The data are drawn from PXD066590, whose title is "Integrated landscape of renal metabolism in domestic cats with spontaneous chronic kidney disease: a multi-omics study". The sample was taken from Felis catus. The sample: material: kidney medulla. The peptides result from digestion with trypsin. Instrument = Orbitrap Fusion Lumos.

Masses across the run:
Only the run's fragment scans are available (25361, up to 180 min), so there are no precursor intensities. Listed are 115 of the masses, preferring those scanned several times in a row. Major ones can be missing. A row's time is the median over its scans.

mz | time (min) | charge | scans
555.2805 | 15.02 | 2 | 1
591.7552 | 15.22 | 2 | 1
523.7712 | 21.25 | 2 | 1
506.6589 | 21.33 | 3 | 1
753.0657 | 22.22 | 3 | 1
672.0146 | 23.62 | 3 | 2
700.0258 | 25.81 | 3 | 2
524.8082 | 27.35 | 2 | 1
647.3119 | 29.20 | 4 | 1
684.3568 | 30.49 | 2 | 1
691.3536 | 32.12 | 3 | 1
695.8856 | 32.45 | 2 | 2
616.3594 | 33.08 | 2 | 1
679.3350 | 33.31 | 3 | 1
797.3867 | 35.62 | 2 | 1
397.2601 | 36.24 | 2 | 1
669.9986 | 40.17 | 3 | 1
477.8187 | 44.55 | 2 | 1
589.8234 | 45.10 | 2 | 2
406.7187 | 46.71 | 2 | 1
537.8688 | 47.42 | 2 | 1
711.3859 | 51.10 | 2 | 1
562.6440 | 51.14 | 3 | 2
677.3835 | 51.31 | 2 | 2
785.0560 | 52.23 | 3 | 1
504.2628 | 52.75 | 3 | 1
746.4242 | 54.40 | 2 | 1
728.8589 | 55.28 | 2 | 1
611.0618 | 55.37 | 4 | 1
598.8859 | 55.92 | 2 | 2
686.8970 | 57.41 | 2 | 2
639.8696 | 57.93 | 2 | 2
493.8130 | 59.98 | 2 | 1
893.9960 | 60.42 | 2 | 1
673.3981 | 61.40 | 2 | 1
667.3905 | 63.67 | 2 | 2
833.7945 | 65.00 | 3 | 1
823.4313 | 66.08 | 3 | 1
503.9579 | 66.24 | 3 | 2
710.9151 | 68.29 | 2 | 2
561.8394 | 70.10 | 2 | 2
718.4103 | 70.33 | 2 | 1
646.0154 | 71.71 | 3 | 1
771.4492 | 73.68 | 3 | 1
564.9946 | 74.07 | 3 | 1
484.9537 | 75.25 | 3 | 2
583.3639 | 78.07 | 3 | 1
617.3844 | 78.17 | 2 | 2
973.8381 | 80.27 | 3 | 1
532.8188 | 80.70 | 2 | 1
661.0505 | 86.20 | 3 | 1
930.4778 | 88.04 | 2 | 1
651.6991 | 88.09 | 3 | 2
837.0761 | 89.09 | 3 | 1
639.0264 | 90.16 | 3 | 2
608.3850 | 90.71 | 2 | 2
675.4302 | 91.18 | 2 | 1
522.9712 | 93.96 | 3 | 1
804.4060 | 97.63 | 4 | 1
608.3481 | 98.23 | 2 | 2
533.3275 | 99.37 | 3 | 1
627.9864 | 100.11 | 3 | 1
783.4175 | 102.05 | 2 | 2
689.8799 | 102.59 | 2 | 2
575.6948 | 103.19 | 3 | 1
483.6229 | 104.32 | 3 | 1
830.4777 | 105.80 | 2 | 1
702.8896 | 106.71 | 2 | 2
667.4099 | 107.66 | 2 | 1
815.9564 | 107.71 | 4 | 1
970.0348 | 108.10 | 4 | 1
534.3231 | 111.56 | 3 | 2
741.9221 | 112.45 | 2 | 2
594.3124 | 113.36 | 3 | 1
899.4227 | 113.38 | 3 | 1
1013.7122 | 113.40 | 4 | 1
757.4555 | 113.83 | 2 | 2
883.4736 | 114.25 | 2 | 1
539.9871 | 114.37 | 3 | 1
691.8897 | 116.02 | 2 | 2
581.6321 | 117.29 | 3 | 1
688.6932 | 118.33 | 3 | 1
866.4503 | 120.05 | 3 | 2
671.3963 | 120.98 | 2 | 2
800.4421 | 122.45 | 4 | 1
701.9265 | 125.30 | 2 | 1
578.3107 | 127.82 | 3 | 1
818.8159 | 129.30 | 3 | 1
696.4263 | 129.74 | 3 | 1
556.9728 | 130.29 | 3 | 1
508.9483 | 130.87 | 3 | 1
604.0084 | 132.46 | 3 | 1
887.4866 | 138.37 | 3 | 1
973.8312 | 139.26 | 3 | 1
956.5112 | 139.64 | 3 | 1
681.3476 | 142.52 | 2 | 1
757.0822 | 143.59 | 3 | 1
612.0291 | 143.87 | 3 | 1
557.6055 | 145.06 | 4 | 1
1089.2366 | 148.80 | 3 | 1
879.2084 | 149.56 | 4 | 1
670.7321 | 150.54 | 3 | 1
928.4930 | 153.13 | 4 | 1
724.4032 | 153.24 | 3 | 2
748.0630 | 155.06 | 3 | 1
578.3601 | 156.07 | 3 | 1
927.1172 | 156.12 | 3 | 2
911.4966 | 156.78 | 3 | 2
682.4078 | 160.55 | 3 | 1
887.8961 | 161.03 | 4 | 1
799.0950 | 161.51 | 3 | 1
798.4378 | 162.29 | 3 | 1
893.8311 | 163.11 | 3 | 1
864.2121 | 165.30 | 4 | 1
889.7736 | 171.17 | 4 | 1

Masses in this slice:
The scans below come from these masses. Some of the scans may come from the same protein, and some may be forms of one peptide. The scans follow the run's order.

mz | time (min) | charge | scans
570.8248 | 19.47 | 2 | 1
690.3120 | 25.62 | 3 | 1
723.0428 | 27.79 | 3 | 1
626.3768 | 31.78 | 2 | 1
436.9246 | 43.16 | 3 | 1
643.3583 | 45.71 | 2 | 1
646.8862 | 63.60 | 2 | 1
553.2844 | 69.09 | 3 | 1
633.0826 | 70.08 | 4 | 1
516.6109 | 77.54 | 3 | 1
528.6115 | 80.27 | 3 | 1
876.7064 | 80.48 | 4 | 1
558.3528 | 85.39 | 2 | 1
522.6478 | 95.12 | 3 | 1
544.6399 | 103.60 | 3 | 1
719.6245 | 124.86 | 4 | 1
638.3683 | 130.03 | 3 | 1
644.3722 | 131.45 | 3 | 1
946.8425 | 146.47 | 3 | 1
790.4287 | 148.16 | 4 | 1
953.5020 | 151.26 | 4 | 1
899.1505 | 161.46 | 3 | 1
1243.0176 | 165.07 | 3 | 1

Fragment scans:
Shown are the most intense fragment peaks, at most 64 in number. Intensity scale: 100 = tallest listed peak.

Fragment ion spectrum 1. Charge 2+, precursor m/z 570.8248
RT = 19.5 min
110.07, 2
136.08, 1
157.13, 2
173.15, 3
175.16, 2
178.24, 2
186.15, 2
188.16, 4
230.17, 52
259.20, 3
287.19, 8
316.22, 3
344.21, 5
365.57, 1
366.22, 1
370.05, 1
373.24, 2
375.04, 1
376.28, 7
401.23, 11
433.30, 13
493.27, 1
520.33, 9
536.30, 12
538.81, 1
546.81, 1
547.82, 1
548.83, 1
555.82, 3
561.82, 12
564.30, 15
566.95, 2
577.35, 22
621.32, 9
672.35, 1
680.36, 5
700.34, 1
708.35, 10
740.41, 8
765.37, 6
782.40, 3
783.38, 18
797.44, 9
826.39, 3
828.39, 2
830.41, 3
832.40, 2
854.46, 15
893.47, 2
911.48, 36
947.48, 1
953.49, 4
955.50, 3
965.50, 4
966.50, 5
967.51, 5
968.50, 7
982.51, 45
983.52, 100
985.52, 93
Peak annotations:
m/z 376.28: y1 +K(+229.16)
m/z 433.30: y2 +G
m/z 520.33: y3 +S
m/z 577.35: y4 +G
m/z 740.41: y5 +Y
m/z 797.44: y6 +G
m/z 854.46: y7 +G
m/z 287.19: b1 +(+229.16)-G
m/z 344.21: b2 +G
m/z 401.23: b3 +G
m/z 564.30: b4 +Y
m/z 621.32: b5 +G
m/z 708.35: b6 +S
m/z 765.37: b7 +G
m/z 259.20: a1
m/z 316.22: a2
m/z 373.24: a3
m/z 536.30: a4
m/z 680.36: a6
m/z 561.82: precursor-H2O²⁺
m/z 136.08: imm(Y)
m/z 230.17: tag ion
Candidate: (+229.16)-GGGYGSGK(+229.16) 99%

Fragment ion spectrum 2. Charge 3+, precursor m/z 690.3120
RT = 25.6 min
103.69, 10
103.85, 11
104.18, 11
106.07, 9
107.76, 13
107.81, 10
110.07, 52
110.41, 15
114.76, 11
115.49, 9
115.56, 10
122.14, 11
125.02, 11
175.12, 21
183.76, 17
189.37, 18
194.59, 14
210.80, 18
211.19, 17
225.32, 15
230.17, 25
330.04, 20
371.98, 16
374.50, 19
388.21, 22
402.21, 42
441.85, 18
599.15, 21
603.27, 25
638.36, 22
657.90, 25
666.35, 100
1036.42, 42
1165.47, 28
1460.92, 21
Peak annotations:
m/z 175.12: y1 +R
m/z 1036.42: y8
m/z 1165.47: y9 +E
m/z 666.35: b3 +(+229.16)-C(+57.02)LY
m/z 402.21: b4²⁺ +H
m/z 603.27: b8²⁺
m/z 638.36: a3
m/z 110.07: imm(H)
m/z 230.17: tag ion
Candidate: (+229.16)-C(+57.02)LYHTEGDQC(+57.02)QLC(+57.02)R 90%

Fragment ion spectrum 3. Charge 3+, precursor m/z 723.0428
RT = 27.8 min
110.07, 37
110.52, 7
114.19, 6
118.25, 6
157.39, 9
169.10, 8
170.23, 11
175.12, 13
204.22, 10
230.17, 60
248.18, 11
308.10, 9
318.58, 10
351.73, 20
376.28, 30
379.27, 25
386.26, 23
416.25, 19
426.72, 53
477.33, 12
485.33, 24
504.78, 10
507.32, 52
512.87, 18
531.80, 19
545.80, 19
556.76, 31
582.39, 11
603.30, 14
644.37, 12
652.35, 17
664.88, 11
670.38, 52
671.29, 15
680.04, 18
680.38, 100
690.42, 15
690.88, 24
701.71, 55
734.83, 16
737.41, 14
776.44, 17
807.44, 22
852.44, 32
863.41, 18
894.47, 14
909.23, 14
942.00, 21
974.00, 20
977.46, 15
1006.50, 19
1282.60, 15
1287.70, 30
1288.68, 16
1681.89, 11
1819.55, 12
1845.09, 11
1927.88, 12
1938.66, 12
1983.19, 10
Peak annotations:
m/z 175.12: y1 +R
m/z 603.30: y4 +HYQ
m/z 863.41: y6 +PY
m/z 977.46: y7 +N
m/z 351.73: b2²⁺ +(+229.16)-K(+229.16)D
m/z 416.25: b3²⁺ +E
m/z 545.80: b5²⁺ +VC(+57.02)
m/z 652.35: b7²⁺ +VN
m/z 110.07: imm(H)
m/z 230.17: tag ion
Candidate: (+229.16)-K(+229.16)DEVC(+57.02)VNPYHYQR selected as M+1 80%

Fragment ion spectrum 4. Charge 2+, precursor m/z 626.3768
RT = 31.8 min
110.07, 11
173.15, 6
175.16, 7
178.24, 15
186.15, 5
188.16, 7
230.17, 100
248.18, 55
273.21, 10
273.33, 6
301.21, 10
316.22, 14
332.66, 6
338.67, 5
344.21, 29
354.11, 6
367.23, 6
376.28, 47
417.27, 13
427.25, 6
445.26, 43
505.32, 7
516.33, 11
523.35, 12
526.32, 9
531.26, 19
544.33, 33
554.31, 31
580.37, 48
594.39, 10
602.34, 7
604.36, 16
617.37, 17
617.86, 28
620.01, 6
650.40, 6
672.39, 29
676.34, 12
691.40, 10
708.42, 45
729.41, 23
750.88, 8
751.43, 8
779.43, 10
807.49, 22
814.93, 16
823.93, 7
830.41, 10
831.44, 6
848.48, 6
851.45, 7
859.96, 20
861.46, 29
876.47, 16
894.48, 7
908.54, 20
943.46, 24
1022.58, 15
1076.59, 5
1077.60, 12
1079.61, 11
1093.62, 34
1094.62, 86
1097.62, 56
Peak annotations:
m/z 376.28: y1 +K(+229.16)
m/z 523.35: y2 +F
m/z 580.37: y3 +G
m/z 708.42: y4 +Q
m/z 807.49: y5 +V
m/z 908.54: y6 +T
m/z 344.21: b1 +(+229.16)-N
m/z 445.26: b2 +T
m/z 544.33: b3 +V
m/z 672.39: b4 +Q
m/z 729.41: b5 +G
m/z 876.47: b6 +F
m/z 691.40: y4-NH3
m/z 427.25: b2-H2O
m/z 526.32: b3-H2O
m/z 316.22: a1
m/z 417.27: a2
m/z 516.33: a3
m/z 848.48: a6
m/z 617.37: precursor-H2O²⁺
m/z 617.86: precursor-NH3²⁺
m/z 230.17: tag ion
Candidate: (+229.16)-NTVQGFK(+229.16) 99%

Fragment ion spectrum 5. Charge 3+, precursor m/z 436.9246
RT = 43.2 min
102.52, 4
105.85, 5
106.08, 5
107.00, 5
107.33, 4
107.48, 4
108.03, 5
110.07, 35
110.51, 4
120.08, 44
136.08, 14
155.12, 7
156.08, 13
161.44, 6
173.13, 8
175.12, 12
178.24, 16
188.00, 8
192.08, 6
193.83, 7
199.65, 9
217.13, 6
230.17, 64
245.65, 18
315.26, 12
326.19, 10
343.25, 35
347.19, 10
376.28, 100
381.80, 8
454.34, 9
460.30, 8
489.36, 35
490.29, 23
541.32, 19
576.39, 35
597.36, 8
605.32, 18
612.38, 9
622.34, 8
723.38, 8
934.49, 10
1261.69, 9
Peak annotations:
m/z 376.28: y1 +K(+229.16)
m/z 489.36: y2 +L
m/z 576.39: y3 +S
m/z 343.25: b1 +(+229.16)-L
m/z 490.29: b2 +M(+15.99)
m/z 605.32: b3 +D
m/z 541.32: b3-CH4SO
m/z 315.26: a1
m/z 230.17: tag ion
Candidate: (+229.16)-LM(+15.99)DQSLK(+229.16) 99%

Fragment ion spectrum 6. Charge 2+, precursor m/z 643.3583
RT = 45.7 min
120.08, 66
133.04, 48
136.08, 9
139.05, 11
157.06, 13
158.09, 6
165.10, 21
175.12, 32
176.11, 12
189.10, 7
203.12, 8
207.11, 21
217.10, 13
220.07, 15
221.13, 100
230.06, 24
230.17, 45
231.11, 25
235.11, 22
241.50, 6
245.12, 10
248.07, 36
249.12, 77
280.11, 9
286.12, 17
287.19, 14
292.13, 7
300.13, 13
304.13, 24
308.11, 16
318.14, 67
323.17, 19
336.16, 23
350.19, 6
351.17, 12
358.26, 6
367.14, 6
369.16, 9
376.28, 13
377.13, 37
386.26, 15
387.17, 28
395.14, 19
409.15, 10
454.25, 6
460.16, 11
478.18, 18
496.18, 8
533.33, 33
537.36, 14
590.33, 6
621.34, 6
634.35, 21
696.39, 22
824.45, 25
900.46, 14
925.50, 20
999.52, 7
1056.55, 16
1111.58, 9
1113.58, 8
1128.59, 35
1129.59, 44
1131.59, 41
Peak annotations:
m/z 175.12: y1 +R
m/z 590.33: y5
m/z 900.46: y7 +FY
m/z 999.52: y8 +V
m/z 287.19: b1 +(+229.16)-G
m/z 386.26: b2 +V
m/z 533.33: b3 +F
m/z 696.39: b4 +Y
m/z 824.45: b5 +Q
m/z 925.50: b6 +T
m/z 158.09: y1-NH3
m/z 245.12: y2-NH3
m/z 358.26: a2
m/z 634.35: precursor-H2O²⁺
m/z 120.08: imm(F)
m/z 136.08: imm(Y)
m/z 230.17: tag ion
Candidate: (+229.16)-GVFYQTVSR 99%

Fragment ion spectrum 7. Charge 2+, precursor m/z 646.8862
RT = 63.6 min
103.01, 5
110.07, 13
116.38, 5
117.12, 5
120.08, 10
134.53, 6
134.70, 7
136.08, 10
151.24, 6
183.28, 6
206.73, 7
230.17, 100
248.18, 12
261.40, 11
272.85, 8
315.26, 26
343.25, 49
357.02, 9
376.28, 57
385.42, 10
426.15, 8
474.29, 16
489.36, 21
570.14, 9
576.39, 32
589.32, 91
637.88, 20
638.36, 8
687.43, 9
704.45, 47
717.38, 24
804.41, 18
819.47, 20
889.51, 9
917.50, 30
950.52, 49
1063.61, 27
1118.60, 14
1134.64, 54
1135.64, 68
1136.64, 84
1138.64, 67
Compared with scan 5, the neutral mass is about 15.99 Da lighter. Shared peaks include scan 5's b1, y1, y2 and y3. Shifted by that mass: scan 5's b2 to 474.29, b3 to 589.32.
Peak annotations:
m/z 376.28: y1 +K(+229.16)
m/z 489.36: y2 +L
m/z 576.39: y3 +S
m/z 704.45: y4 +Q
m/z 819.47: y5 +D
m/z 950.52: y6 +M
m/z 343.25: b1 +(+229.16)-L
m/z 474.29: b2 +M
m/z 589.32: b3 +D
m/z 717.38: b4 +Q
m/z 804.41: b5 +S
m/z 917.50: b6 +L
m/z 687.43: y4-NH3
m/z 315.26: a1
m/z 637.88: precursor-H2O²⁺
m/z 230.17: tag ion
Candidate: (+229.16)-LMDQSLK(+229.16) 99%

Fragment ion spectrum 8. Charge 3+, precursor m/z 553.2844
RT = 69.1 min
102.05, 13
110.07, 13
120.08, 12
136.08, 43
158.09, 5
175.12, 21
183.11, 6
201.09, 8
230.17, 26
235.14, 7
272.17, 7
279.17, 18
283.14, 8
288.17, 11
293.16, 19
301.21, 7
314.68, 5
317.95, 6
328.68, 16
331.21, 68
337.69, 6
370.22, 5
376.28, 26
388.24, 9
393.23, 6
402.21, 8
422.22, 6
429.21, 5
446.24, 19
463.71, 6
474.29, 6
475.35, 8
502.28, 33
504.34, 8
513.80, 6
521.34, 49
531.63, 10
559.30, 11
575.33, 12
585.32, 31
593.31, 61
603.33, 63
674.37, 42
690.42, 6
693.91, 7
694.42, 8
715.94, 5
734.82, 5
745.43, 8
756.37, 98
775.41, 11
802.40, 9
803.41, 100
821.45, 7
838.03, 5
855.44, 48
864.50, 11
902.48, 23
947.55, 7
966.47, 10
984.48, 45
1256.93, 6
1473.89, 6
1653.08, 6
Peak annotations:
m/z 175.12: y1 +R
m/z 331.21: y3 +GV
m/z 446.24: y4 +D
m/z 593.31: y5 +F
m/z 756.37: y6 +Y
m/z 855.44: y7 +V
m/z 984.48: y8 +E
m/z 301.21: b1 +(+229.16)-A
m/z 388.24: b2 +S
m/z 502.28: b3 +N
m/z 603.33: b4 +T
m/z 674.37: b5 +A
m/z 803.41: b6 +E
m/z 902.48: b7 +V
m/z 158.09: y1-NH3
m/z 429.21: y4-NH3
m/z 966.47: y8-H2O
m/z 585.32: b4-H2O
m/z 474.29: a3
m/z 575.33: a4
m/z 775.41: a6
m/z 201.09: internal AE
m/z 102.05: imm(E)
m/z 120.08: imm(F)
m/z 136.08: imm(Y)
m/z 230.17: tag ion
Candidate: (+229.16)-ASNTAEVYFDGVR 99%

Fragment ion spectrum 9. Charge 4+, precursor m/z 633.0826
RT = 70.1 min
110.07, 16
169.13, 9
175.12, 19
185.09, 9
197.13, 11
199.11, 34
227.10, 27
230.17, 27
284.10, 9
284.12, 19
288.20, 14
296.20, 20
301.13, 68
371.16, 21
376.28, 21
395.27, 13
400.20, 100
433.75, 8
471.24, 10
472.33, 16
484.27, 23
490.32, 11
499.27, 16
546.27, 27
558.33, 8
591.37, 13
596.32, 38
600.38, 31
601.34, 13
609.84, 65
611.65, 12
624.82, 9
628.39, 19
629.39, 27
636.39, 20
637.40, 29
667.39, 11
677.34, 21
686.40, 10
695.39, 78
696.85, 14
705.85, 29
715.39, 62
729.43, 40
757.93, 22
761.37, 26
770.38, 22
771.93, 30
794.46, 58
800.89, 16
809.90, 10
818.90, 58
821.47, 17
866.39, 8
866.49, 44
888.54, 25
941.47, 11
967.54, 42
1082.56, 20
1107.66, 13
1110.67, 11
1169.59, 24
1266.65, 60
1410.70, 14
Peak annotations:
m/z 175.12: y1 +R
m/z 288.20: y2 +L
m/z 472.33: y4 +AI
m/z 600.38: y5 +Q
m/z 729.43: y6 +E
m/z 866.49: y7 +H
m/z 433.75: y7²⁺
m/z 967.54: y8 +T
m/z 484.27: y8²⁺
m/z 1082.56: y9 +D
m/z 1169.59: y10 +S
m/z 1266.65: y11 +P
m/z 677.34: y12²⁺ +S
m/z 1410.70: y13 +G
m/z 705.85: y13²⁺
m/z 770.38: y14²⁺ +E
m/z 818.90: y15²⁺ +P
m/z 546.27: y15³⁺
m/z 301.13: b2 +YH
m/z 400.20: b3 +V
m/z 596.32: b5 +PV
m/z 695.39: b6 +V
m/z 794.46: b7 +V
m/z 624.82: y11-H2O²⁺
m/z 696.85: y13-H2O²⁺
m/z 761.37: y14-H2O²⁺
m/z 809.90: y15-H2O²⁺
m/z 667.39: a6
m/z 169.13: internal VP-CO
m/z 185.09: internal SP
m/z 197.13: internal VP
m/z 199.11: internal PE-CO
m/z 227.10: internal PE
m/z 284.12: internal PEG
m/z 296.20: internal VPV
m/z 371.16: internal PEGS
m/z 395.27: internal VPVV
m/z 110.07: imm(H)
Candidate: YHVPVVVVPEGSPSDTHEQAILR 99%

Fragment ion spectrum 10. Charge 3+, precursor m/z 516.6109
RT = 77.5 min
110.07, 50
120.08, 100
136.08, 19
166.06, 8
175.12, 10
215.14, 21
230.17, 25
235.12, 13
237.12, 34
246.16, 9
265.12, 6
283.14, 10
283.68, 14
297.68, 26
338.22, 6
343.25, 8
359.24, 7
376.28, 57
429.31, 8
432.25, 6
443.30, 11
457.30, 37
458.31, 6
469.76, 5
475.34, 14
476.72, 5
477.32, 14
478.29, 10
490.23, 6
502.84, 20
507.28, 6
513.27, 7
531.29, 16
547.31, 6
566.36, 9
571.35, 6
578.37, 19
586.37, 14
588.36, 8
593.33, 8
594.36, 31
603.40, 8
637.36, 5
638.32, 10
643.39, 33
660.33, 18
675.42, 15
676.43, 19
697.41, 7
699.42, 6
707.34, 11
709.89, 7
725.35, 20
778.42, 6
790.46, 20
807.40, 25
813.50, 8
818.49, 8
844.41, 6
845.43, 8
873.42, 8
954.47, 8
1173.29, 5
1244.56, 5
Peak annotations:
m/z 175.12: y1 +R
m/z 246.16: y2 +A
m/z 531.29: y5 +GVE
m/z 660.33: y6 +E
m/z 807.40: y7 +F
m/z 954.47: y8 +F
m/z 343.25: b1 +(+229.16)-L
m/z 457.30: b2 +N
m/z 594.36: b3 +H
m/z 297.68: b3²⁺
m/z 513.27: y5-H2O
m/z 429.31: a2
m/z 566.36: a3
m/z 110.07: imm(H)
m/z 120.08: imm(F)
m/z 230.17: tag ion
Candidate: (+229.16)-LNHFFEGVEAR 99%

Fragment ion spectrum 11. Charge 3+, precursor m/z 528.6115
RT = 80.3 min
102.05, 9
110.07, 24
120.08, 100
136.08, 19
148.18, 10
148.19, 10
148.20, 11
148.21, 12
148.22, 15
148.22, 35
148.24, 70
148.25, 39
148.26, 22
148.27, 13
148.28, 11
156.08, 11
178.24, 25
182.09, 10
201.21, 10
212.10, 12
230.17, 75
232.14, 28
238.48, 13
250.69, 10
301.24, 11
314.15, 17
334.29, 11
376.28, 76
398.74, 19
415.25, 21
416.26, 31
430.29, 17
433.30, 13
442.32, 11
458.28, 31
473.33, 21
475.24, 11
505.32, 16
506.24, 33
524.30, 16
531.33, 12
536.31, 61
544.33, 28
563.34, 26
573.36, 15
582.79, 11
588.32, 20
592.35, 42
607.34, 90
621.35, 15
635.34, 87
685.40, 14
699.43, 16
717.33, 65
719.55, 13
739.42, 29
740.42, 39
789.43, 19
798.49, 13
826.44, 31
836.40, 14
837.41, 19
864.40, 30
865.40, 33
Peak annotations:
m/z 376.28: y1 +K(+229.16)
m/z 536.31: y2 +C(+57.02)
m/z 607.34: y3 +A
m/z 506.24: b4
m/z 717.33: b6 +PN
m/z 864.40: b7 +F
m/z 836.40: a7
m/z 120.08: imm(F)
m/z 230.17: tag ion
m/z 865.40: b7 iso1
Candidate: RDSFPNFLAC(+57.02)K(+229.16) 99%

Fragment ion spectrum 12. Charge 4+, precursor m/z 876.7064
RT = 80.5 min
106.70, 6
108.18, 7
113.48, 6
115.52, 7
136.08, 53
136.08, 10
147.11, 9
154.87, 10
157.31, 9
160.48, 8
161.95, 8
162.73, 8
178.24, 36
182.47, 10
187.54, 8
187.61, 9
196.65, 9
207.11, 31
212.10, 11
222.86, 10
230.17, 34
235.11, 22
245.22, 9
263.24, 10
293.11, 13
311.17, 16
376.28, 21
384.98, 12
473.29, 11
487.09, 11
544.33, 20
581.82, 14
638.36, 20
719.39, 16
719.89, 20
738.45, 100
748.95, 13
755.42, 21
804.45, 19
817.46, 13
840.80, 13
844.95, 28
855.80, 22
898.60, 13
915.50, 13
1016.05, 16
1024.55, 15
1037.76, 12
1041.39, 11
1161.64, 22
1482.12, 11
Peak annotations: no ion series assigned
Candidate: unknown

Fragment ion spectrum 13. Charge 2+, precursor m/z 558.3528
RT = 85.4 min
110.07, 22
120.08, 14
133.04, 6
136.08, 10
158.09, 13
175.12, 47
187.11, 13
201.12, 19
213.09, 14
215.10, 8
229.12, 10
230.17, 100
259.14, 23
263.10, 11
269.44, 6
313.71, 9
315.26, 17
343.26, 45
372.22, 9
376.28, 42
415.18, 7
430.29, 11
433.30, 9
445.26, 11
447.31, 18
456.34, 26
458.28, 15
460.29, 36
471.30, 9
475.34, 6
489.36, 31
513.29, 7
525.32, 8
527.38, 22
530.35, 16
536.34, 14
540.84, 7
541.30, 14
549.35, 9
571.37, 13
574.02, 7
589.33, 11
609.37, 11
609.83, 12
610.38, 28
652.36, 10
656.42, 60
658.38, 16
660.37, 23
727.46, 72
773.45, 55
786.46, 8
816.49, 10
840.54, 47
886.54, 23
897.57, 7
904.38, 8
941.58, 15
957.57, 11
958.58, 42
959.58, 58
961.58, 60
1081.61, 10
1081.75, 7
Peak annotations:
m/z 175.12: y1 +R
m/z 460.29: y4 +ALT
m/z 589.33: y5 +E
m/z 660.37: y6 +A
m/z 773.45: y7 +I
m/z 343.26: b1 +(+229.16)-L
m/z 456.34: b2 +I
m/z 527.38: b3 +A
m/z 656.42: b4 +E
m/z 727.46: b5 +A
m/z 840.54: b6 +L
m/z 158.09: y1-NH3
m/z 259.14: y2-NH3
m/z 372.22: y3-NH3
m/z 315.26: a1
m/z 549.35: precursor-H2O²⁺
m/z 230.17: tag ion
Candidate: (+229.16)-LIAEALTR 99%

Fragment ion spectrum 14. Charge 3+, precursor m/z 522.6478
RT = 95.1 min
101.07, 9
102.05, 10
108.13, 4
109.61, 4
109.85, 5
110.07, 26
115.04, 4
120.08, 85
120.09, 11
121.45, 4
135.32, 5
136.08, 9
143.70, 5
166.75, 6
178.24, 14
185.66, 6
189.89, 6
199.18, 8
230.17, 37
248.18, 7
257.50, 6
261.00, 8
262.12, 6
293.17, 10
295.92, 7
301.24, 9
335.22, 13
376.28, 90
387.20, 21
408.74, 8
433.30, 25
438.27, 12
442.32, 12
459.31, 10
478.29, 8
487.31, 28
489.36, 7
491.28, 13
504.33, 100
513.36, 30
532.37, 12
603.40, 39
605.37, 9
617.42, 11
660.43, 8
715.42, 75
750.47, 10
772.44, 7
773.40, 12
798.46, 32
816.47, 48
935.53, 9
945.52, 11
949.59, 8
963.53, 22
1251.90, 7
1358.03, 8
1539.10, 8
Peak annotations: no ion series assigned
Candidate: unknown

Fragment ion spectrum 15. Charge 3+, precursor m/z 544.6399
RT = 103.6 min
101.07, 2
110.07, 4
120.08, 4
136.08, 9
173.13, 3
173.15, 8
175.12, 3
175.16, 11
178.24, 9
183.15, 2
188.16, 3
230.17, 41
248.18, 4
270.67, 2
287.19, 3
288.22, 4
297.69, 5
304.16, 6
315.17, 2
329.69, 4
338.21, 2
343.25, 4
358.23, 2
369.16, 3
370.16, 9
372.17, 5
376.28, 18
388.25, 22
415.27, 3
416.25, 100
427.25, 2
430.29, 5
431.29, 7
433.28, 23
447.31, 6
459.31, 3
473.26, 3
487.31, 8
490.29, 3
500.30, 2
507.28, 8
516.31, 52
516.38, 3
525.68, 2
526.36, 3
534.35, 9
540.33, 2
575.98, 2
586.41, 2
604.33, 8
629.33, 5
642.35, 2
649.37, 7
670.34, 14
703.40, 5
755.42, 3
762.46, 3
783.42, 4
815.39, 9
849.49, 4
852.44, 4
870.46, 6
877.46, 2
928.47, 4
Peak annotations:
m/z 376.28: y1 +K(+229.16)
m/z 447.31: y2 +A
m/z 534.35: y3 +S
m/z 649.37: y4 +D
m/z 762.46: y5 +L
m/z 849.49: y6 +S
m/z 507.28: b2 +(+229.16)-YN
m/z 670.34: b3 +Y
m/z 783.42: b4 +L
m/z 870.46: b5 +S
m/z 430.29: y2-NH3
m/z 852.44: b5-H2O
m/z 642.35: a3
m/z 136.08: imm(Y)
m/z 230.17: tag ion
Candidate: (+229.16)-YNYLSLDSAK(+229.16) 99%

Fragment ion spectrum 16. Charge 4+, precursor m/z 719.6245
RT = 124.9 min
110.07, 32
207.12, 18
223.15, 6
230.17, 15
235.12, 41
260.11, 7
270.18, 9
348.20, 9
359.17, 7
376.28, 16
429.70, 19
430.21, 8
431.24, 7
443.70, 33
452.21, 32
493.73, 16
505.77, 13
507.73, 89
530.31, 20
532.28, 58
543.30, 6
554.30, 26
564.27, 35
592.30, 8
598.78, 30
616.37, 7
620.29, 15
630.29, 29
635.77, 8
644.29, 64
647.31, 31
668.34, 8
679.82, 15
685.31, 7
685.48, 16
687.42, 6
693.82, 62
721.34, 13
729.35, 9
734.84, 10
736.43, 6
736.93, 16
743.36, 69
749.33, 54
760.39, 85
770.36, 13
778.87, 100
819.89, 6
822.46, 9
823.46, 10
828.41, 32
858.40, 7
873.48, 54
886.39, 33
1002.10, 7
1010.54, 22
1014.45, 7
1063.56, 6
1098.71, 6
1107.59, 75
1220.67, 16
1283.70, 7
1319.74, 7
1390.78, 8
Peak annotations:
m/z 431.24: y5
m/z 532.28: y6 +T
m/z 647.31: y7 +D
m/z 760.39: y8 +L
m/z 873.48: y9 +I
m/z 1010.54: y10 +H
m/z 505.77: y10²⁺
m/z 1107.59: y11 +P
m/z 554.30: y11²⁺
m/z 1220.67: y12 +L
m/z 1319.74: y13 +V
m/z 1390.78: y14 +A
m/z 530.31: y16³⁺ +VV
m/z 620.29: b3 +(+229.16)-TC(+57.02)E
m/z 749.33: b4 +E
m/z 886.39: b5 +H
m/z 443.70: b5²⁺
m/z 1014.45: b6 +Q
m/z 507.73: b6²⁺
m/z 564.27: b7²⁺ +L
m/z 644.29: b8²⁺ +C(+57.02)
m/z 693.82: b9²⁺ +V
m/z 743.36: b10²⁺ +V
m/z 778.87: b11²⁺ +A
m/z 828.41: b12²⁺ +V
m/z 668.34: b15³⁺ +LPH
m/z 630.29: y7-NH3
m/z 736.43: y15-H2O²⁺
m/z 635.77: b8-NH3²⁺
m/z 685.31: b9-NH3²⁺
m/z 734.84: b10-NH3²⁺
m/z 770.36: b11-NH3²⁺
m/z 819.89: b12-NH3²⁺
m/z 592.30: a3
m/z 721.34: a4
m/z 858.40: a5
m/z 207.12: internal PH-CO
m/z 235.12: internal PH
m/z 260.11: internal C(+57.02)V
m/z 270.18: internal VVA
m/z 348.20: internal LPH
m/z 359.17: internal C(+57.02)VV
m/z 430.21: internal C(+57.02)VVA
m/z 110.07: imm(H)
m/z 230.17: tag ion
Candidate: (+229.16)-TC(+57.02)EEHQLC(+57.02)VVAVLPHILDTGAAGR 99%

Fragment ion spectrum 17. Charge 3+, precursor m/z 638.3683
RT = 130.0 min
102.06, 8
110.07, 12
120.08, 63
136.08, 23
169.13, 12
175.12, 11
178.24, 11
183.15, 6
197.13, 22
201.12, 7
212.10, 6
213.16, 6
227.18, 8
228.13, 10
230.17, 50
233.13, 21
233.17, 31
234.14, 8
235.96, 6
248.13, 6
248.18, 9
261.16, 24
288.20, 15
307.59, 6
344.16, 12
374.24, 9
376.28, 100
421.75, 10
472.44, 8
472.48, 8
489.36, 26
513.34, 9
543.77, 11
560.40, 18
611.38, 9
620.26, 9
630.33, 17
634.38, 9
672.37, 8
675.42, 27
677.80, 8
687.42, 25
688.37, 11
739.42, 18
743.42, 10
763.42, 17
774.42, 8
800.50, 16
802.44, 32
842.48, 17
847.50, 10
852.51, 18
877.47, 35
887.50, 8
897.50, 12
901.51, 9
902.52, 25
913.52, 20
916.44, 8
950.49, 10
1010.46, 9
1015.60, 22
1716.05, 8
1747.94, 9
Peak annotations:
m/z 376.28: y1 +K(+229.16)
m/z 513.34: y2 +H
m/z 774.42: y4 +C(+57.02)T
m/z 887.50: y5 +L
m/z 630.33: b4
m/z 743.42: b5 +L
m/z 842.48: b6 +V
m/z 913.52: b7 +A
m/z 102.06: imm(E)
m/z 110.07: imm(H)
m/z 230.17: tag ion
Candidate: (+229.16)-EGVDLVAILC(+57.02)THK(+229.16) 99%

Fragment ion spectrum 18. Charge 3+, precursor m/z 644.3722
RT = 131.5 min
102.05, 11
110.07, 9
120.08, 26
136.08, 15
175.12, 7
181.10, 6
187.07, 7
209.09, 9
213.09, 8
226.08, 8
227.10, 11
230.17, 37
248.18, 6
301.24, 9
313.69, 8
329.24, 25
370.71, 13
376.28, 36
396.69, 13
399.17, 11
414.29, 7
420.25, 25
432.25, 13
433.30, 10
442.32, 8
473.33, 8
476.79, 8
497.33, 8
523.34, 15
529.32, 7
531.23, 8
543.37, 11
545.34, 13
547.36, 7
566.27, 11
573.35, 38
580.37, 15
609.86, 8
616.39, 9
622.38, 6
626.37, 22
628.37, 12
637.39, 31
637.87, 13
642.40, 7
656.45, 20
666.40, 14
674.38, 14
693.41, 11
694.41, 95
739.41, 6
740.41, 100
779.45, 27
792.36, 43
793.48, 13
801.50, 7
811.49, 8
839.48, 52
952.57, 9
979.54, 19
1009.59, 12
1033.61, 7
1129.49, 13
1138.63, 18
Peak annotations:
m/z 376.28: y1 +K(+229.16)
m/z 523.34: y2 +F
m/z 580.37: y3 +G
m/z 637.39: y4 +G
m/z 694.41: y5 +G
m/z 793.48: y6 +V
m/z 979.54: y8 +GE
m/z 329.24: b1 +(+229.16)-V
m/z 497.33: b3 +PA
m/z 626.37: b4 +E
m/z 740.41: b5 +N
m/z 839.48: b6 +V
m/z 952.57: b7 +L
m/z 1009.59: b8 +G
m/z 1138.63: b9 +E
m/z 301.24: a1
m/z 811.49: a6
m/z 187.07: internal GE
m/z 102.05: imm(E)
m/z 120.08: imm(F)
m/z 230.17: tag ion
Candidate: (+229.16)-VPAENVLGEVGGGFK(+229.16) 99%

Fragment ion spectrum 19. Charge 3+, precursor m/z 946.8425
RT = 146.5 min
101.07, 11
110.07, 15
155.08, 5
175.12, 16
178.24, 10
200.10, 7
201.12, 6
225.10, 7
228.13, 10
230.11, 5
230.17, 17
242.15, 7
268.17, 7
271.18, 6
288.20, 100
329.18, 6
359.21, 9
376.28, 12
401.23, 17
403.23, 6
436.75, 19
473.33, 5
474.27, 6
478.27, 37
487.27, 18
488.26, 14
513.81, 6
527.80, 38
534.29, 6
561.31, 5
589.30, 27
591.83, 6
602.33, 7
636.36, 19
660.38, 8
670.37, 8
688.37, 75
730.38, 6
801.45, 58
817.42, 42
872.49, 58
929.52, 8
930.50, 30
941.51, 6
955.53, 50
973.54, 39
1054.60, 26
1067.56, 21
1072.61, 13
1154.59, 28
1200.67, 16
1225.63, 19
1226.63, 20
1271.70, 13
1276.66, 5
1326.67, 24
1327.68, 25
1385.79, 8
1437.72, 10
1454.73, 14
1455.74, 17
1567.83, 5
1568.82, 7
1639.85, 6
Peak annotations:
m/z 175.12: y1 +R
m/z 288.20: y2 +L
m/z 403.23: y3 +D
m/z 474.27: y4 +A
m/z 602.33: y5 +Q
m/z 730.38: y6 +Q
m/z 817.42: y7 +S
m/z 930.50: y8 +L
m/z 1067.56: y9 +H
m/z 534.29: y9²⁺
m/z 1154.59: y10 +S
m/z 1225.63: y11 +A
m/z 1326.67: y12 +T
m/z 1454.73: y13 +Q
m/z 1567.83: y14 +L
m/z 359.21: b1 +(+229.16)-E
m/z 488.26: b2 +E
m/z 589.30: b3 +T
m/z 688.37: b4 +V
m/z 801.45: b5 +L
m/z 872.49: b6 +A
m/z 973.54: b7 +T
m/z 1072.61: b8 +V
m/z 1200.67: b9 +Q
m/z 1271.70: b10 +A
m/z 271.18: y2-NH3
m/z 1437.72: y13-NH3
m/z 670.37: b4-H2O
m/z 955.53: b7-H2O
m/z 1054.60: b8-H2O
m/z 561.31: a3
m/z 660.38: a4
m/z 200.10: internal QA
m/z 201.12: internal TV
m/z 225.10: internal SH
m/z 228.13: internal VQ
m/z 230.11: internal QT
m/z 242.15: internal LQ
m/z 329.18: internal TVQ
m/z 101.07: imm(Q)
m/z 110.07: imm(H)
m/z 230.17: tag ion
m/z 1226.63: y11 iso1
m/z 1327.68: y12 iso1
m/z 1455.74: y13 iso1
m/z 1568.82: y14 iso1
Candidate: (+229.16)-EETVLATVQALQTASHLSQQADLR 99%

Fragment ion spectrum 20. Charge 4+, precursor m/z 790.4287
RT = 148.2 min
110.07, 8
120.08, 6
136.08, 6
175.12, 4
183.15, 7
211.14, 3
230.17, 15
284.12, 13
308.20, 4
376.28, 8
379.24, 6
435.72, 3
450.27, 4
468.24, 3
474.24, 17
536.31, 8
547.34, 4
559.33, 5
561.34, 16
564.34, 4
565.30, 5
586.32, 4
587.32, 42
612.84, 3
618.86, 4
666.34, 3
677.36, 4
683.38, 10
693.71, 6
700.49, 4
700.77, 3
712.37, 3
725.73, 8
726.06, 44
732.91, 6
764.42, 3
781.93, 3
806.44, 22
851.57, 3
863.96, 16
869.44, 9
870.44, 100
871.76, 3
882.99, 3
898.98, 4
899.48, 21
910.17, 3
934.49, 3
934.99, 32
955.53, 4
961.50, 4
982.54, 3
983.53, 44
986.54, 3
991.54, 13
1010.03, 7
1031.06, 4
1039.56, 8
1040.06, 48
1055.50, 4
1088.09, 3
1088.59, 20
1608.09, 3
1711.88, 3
Peak annotations:
m/z 376.28: y1 +K(+229.16)
m/z 536.31: y2 +C(+57.02)
m/z 764.42: y4 +EV
m/z 561.34: y5²⁺ +K(+229.16)
m/z 618.86: y6²⁺ +D
m/z 683.38: y7²⁺ +E
m/z 732.91: y8²⁺ +V
m/z 806.44: y9²⁺ +F
m/z 863.96: y10²⁺ +D
m/z 899.48: y11²⁺ +A
m/z 934.99: y12²⁺ +A
m/z 991.54: y13²⁺ +L
m/z 1040.06: y14²⁺ +P
m/z 693.71: y14³⁺
m/z 1088.59: y15²⁺ +P
m/z 726.06: y15³⁺
m/z 474.24: b2 +(+229.16)-DE
m/z 587.32: b3 +L
m/z 870.44: b6 +PAD
m/z 983.53: b7 +L
m/z 982.54: y13-H2O²⁺
m/z 1031.06: y14-H2O²⁺
m/z 559.33: a3
m/z 955.53: a7
m/z 183.15: internal LP-CO
m/z 211.14: internal LP
m/z 284.12: internal PAD
m/z 308.20: internal LPP
m/z 379.24: internal PPLA
m/z 450.27: internal PPLAA
m/z 468.24: internal PLAAD
m/z 565.30: internal PPLAAD
m/z 120.08: imm(F)
m/z 230.17: tag ion
Candidate: (+229.16)-DELPADLPPLAADFVEDK(+229.16)EVC(+57.02)K(+229.16) 75%

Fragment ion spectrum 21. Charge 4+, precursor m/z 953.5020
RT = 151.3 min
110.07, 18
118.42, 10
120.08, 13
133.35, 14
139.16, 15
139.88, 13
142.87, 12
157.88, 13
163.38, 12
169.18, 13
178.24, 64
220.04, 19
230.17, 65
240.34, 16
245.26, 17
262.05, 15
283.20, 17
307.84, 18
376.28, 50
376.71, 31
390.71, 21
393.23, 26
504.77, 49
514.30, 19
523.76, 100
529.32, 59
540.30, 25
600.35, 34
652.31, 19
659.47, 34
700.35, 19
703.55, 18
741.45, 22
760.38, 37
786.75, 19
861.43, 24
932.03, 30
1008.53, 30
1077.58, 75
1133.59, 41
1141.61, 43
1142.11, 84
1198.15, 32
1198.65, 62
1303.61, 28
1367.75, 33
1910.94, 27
Peak annotations:
m/z 376.28: y1 +K(+229.16)
m/z 659.47: y4 +LAV
m/z 1077.58: y17²⁺
m/z 1141.61: y18²⁺ +Q
m/z 1198.15: y19²⁺ +L
m/z 529.32: b3 +(+229.16)-GIE
m/z 600.35: b4 +A
m/z 760.38: b5 +C(+57.02)
m/z 861.43: b6 +T
m/z 1303.61: b11
m/z 110.07: imm(H)
m/z 230.17: tag ion
m/z 1142.11: y18²⁺ iso1
m/z 1198.65: y19²⁺ iso1
Candidate: (+229.16)-GIEAC(+57.02)TNAADALLQC(+57.02)MNVALRPGHDMLLAVK(+229.16) 90%

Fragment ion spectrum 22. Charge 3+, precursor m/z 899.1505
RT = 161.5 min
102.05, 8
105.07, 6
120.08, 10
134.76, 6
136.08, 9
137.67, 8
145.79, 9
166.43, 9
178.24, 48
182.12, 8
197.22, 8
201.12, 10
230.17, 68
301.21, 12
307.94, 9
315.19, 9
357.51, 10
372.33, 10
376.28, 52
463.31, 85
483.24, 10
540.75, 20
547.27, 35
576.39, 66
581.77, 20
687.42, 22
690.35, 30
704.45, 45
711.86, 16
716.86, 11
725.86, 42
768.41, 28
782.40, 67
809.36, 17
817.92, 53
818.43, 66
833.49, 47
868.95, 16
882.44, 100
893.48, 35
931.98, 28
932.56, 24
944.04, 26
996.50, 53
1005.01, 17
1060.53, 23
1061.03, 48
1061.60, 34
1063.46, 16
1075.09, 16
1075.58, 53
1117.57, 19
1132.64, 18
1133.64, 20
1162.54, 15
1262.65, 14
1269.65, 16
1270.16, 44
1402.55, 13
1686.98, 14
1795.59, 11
Peak annotations:
m/z 376.28: y1 +K(+229.16)
m/z 463.31: y2 +S
m/z 576.39: y3 +L
m/z 704.45: y4 +Q
m/z 833.49: y5 +E
m/z 932.56: y6 +V
m/z 1061.60: y7 +E
m/z 1132.64: y8 +A
m/z 944.04: y15²⁺
m/z 1075.09: y17²⁺ +FD
m/z 301.21: b1 +(+229.16)-A
m/z 547.27: b3 +MD
m/z 809.36: b5 +FD
m/z 483.24: b6²⁺ +R
m/z 540.75: b7²⁺ +D
m/z 690.35: b10²⁺ +VLS
m/z 725.86: b11²⁺ +A
m/z 782.40: b12²⁺ +L
m/z 817.92: b13²⁺ +A
m/z 882.44: b14²⁺ +E
m/z 931.98: b15²⁺ +V
m/z 996.50: b16²⁺ +E
m/z 1060.53: b17²⁺ +Q
m/z 687.42: y4-NH3
m/z 1162.54: b8-NH3
m/z 581.77: b8-NH3²⁺
m/z 716.86: b11-H2O²⁺
m/z 893.48: precursor-NH3³⁺
m/z 201.12: internal LS
m/z 102.05: imm(E)
m/z 120.08: imm(F)
m/z 230.17: tag ion
m/z 818.43: b13²⁺ iso1
m/z 1061.03: b17²⁺ iso1
m/z 1133.64: y8 iso1
Candidate: (+229.16)-AMDFDRDVLSALAEVEQLSK(+229.16) 99%

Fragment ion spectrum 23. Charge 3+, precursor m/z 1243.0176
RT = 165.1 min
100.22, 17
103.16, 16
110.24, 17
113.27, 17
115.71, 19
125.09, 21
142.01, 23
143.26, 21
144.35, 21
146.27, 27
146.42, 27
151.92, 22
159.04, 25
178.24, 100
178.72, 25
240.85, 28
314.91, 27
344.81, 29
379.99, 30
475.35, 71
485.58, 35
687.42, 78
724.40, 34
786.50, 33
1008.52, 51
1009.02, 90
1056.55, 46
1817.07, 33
Peak annotations:
m/z 475.35: y2 +VK(+229.16)
m/z 687.42: y4 +PD
m/z 786.50: y5 +V
m/z 1008.52: b16²⁺
m/z 1056.55: b17-NH3²⁺
m/z 1009.02: b16²⁺ iso1
Candidate: (+229.16)-ASLDRPFTSLETAFYSIVGLSSLGAQVPDVK(+229.16) 60%

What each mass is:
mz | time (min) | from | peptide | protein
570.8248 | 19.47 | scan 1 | (+229.16)-GGGYGSGK(+229.16) | PDIA6
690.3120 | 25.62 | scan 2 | (+229.16)-C(+57.02)LYHTEGDQC(+57.02)QLC(+57.02)R | LAMB1
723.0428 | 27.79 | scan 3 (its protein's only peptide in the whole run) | (+229.16)-K(+229.16)DEVC(+57.02)VNPYHYQR selected as M+1 (uncertain) | SMAD2, if the peptide is right (rests on one peptide)
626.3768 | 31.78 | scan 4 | (+229.16)-NTVQGFK(+229.16) | HSPA4
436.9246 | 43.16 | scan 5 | (+229.16)-LM(+15.99)DQSLK(+229.16) | TPM3
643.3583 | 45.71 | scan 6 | (+229.16)-GVFYQTVSR | COL6A1
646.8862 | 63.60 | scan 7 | (+229.16)-LMDQSLK(+229.16) | TPM3
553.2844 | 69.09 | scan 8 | (+229.16)-ASNTAEVYFDGVR | ACADVL
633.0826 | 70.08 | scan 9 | YHVPVVVVPEGSPSDTHEQAILR | RPN2
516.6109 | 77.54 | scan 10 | (+229.16)-LNHFFEGVEAR | EXOC1
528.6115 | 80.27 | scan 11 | RDSFPNFLAC(+57.02)K(+229.16) | NDUFB7
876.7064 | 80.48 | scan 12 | unassigned | -
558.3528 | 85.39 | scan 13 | (+229.16)-LIAEALTR | NCLN
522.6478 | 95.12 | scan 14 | unassigned | -
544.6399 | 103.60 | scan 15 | (+229.16)-YNYLSLDSAK(+229.16) | MYO1B
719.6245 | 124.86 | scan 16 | (+229.16)-TC(+57.02)EEHQLC(+57.02)VVAVLPHILDTGAAGR | PDIA6
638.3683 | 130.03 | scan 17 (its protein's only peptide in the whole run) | (+229.16)-EGVDLVAILC(+57.02)THK(+229.16) | PNKD (rests on one peptide)
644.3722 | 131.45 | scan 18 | (+229.16)-VPAENVLGEVGGGFK(+229.16) | ACADVL
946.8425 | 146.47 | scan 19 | (+229.16)-EETVLATVQALQTASHLSQQADLR | RPN2
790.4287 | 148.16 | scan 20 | (+229.16)-DELPADLPPLAADFVEDK(+229.16)EVC(+57.02)K(+229.16) (uncertain) | -
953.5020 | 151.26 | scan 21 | (+229.16)-GIEAC(+57.02)TNAADALLQC(+57.02)MNVALRPGHDMLLAVK(+229.16) | EXOC1
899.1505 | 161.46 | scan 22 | (+229.16)-AMDFDRDVLSALAEVEQLSK(+229.16) | LAMB1
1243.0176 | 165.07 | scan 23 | (+229.16)-ASLDRPFTSLETAFYSIVGLSSLGAQVPDVK(+229.16) (uncertain) | RPN2, if the peptide is right

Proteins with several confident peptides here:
- Scans 1 and 16: 2 peptides of Protein disulfide-isomerase A6 (PDIA6, A0ABI7X3W3). These scans cover residues 143-150 and 290-313 of its 440 residues.
- Scans 2 and 22: 2 peptides of Laminin subunit beta 1 (LAMB1, A0ABI7X5Y1). These scans cover residues 1000-1013 and 1444-1463 of its 1786 residues.
- Scans 8 and 18: 2 peptides of Very long-chain specific acyl-CoA dehydrogenase, mitochondrial (ACADVL, A0ABI7XMS7). These scans cover residues 304-331 of its 655 residues.
- Scans 9 and 19: 2 peptides of Dolichyl-diphosphooligosaccharide--protein glycosyltransferase subunit 2 (RPN2, A0ABI8AH34). These scans cover residues 197-220 and 309-331 of its 673 residues. Scan 23 may belong here too.
- Scans 10 and 21: 2 peptides of Exocyst complex component Sec3 PIP2-binding N-terminal domain-containing protein (EXOC1, A0ABI7W1P4). These scans cover residues 307-337 and 803-813 of its 919 residues.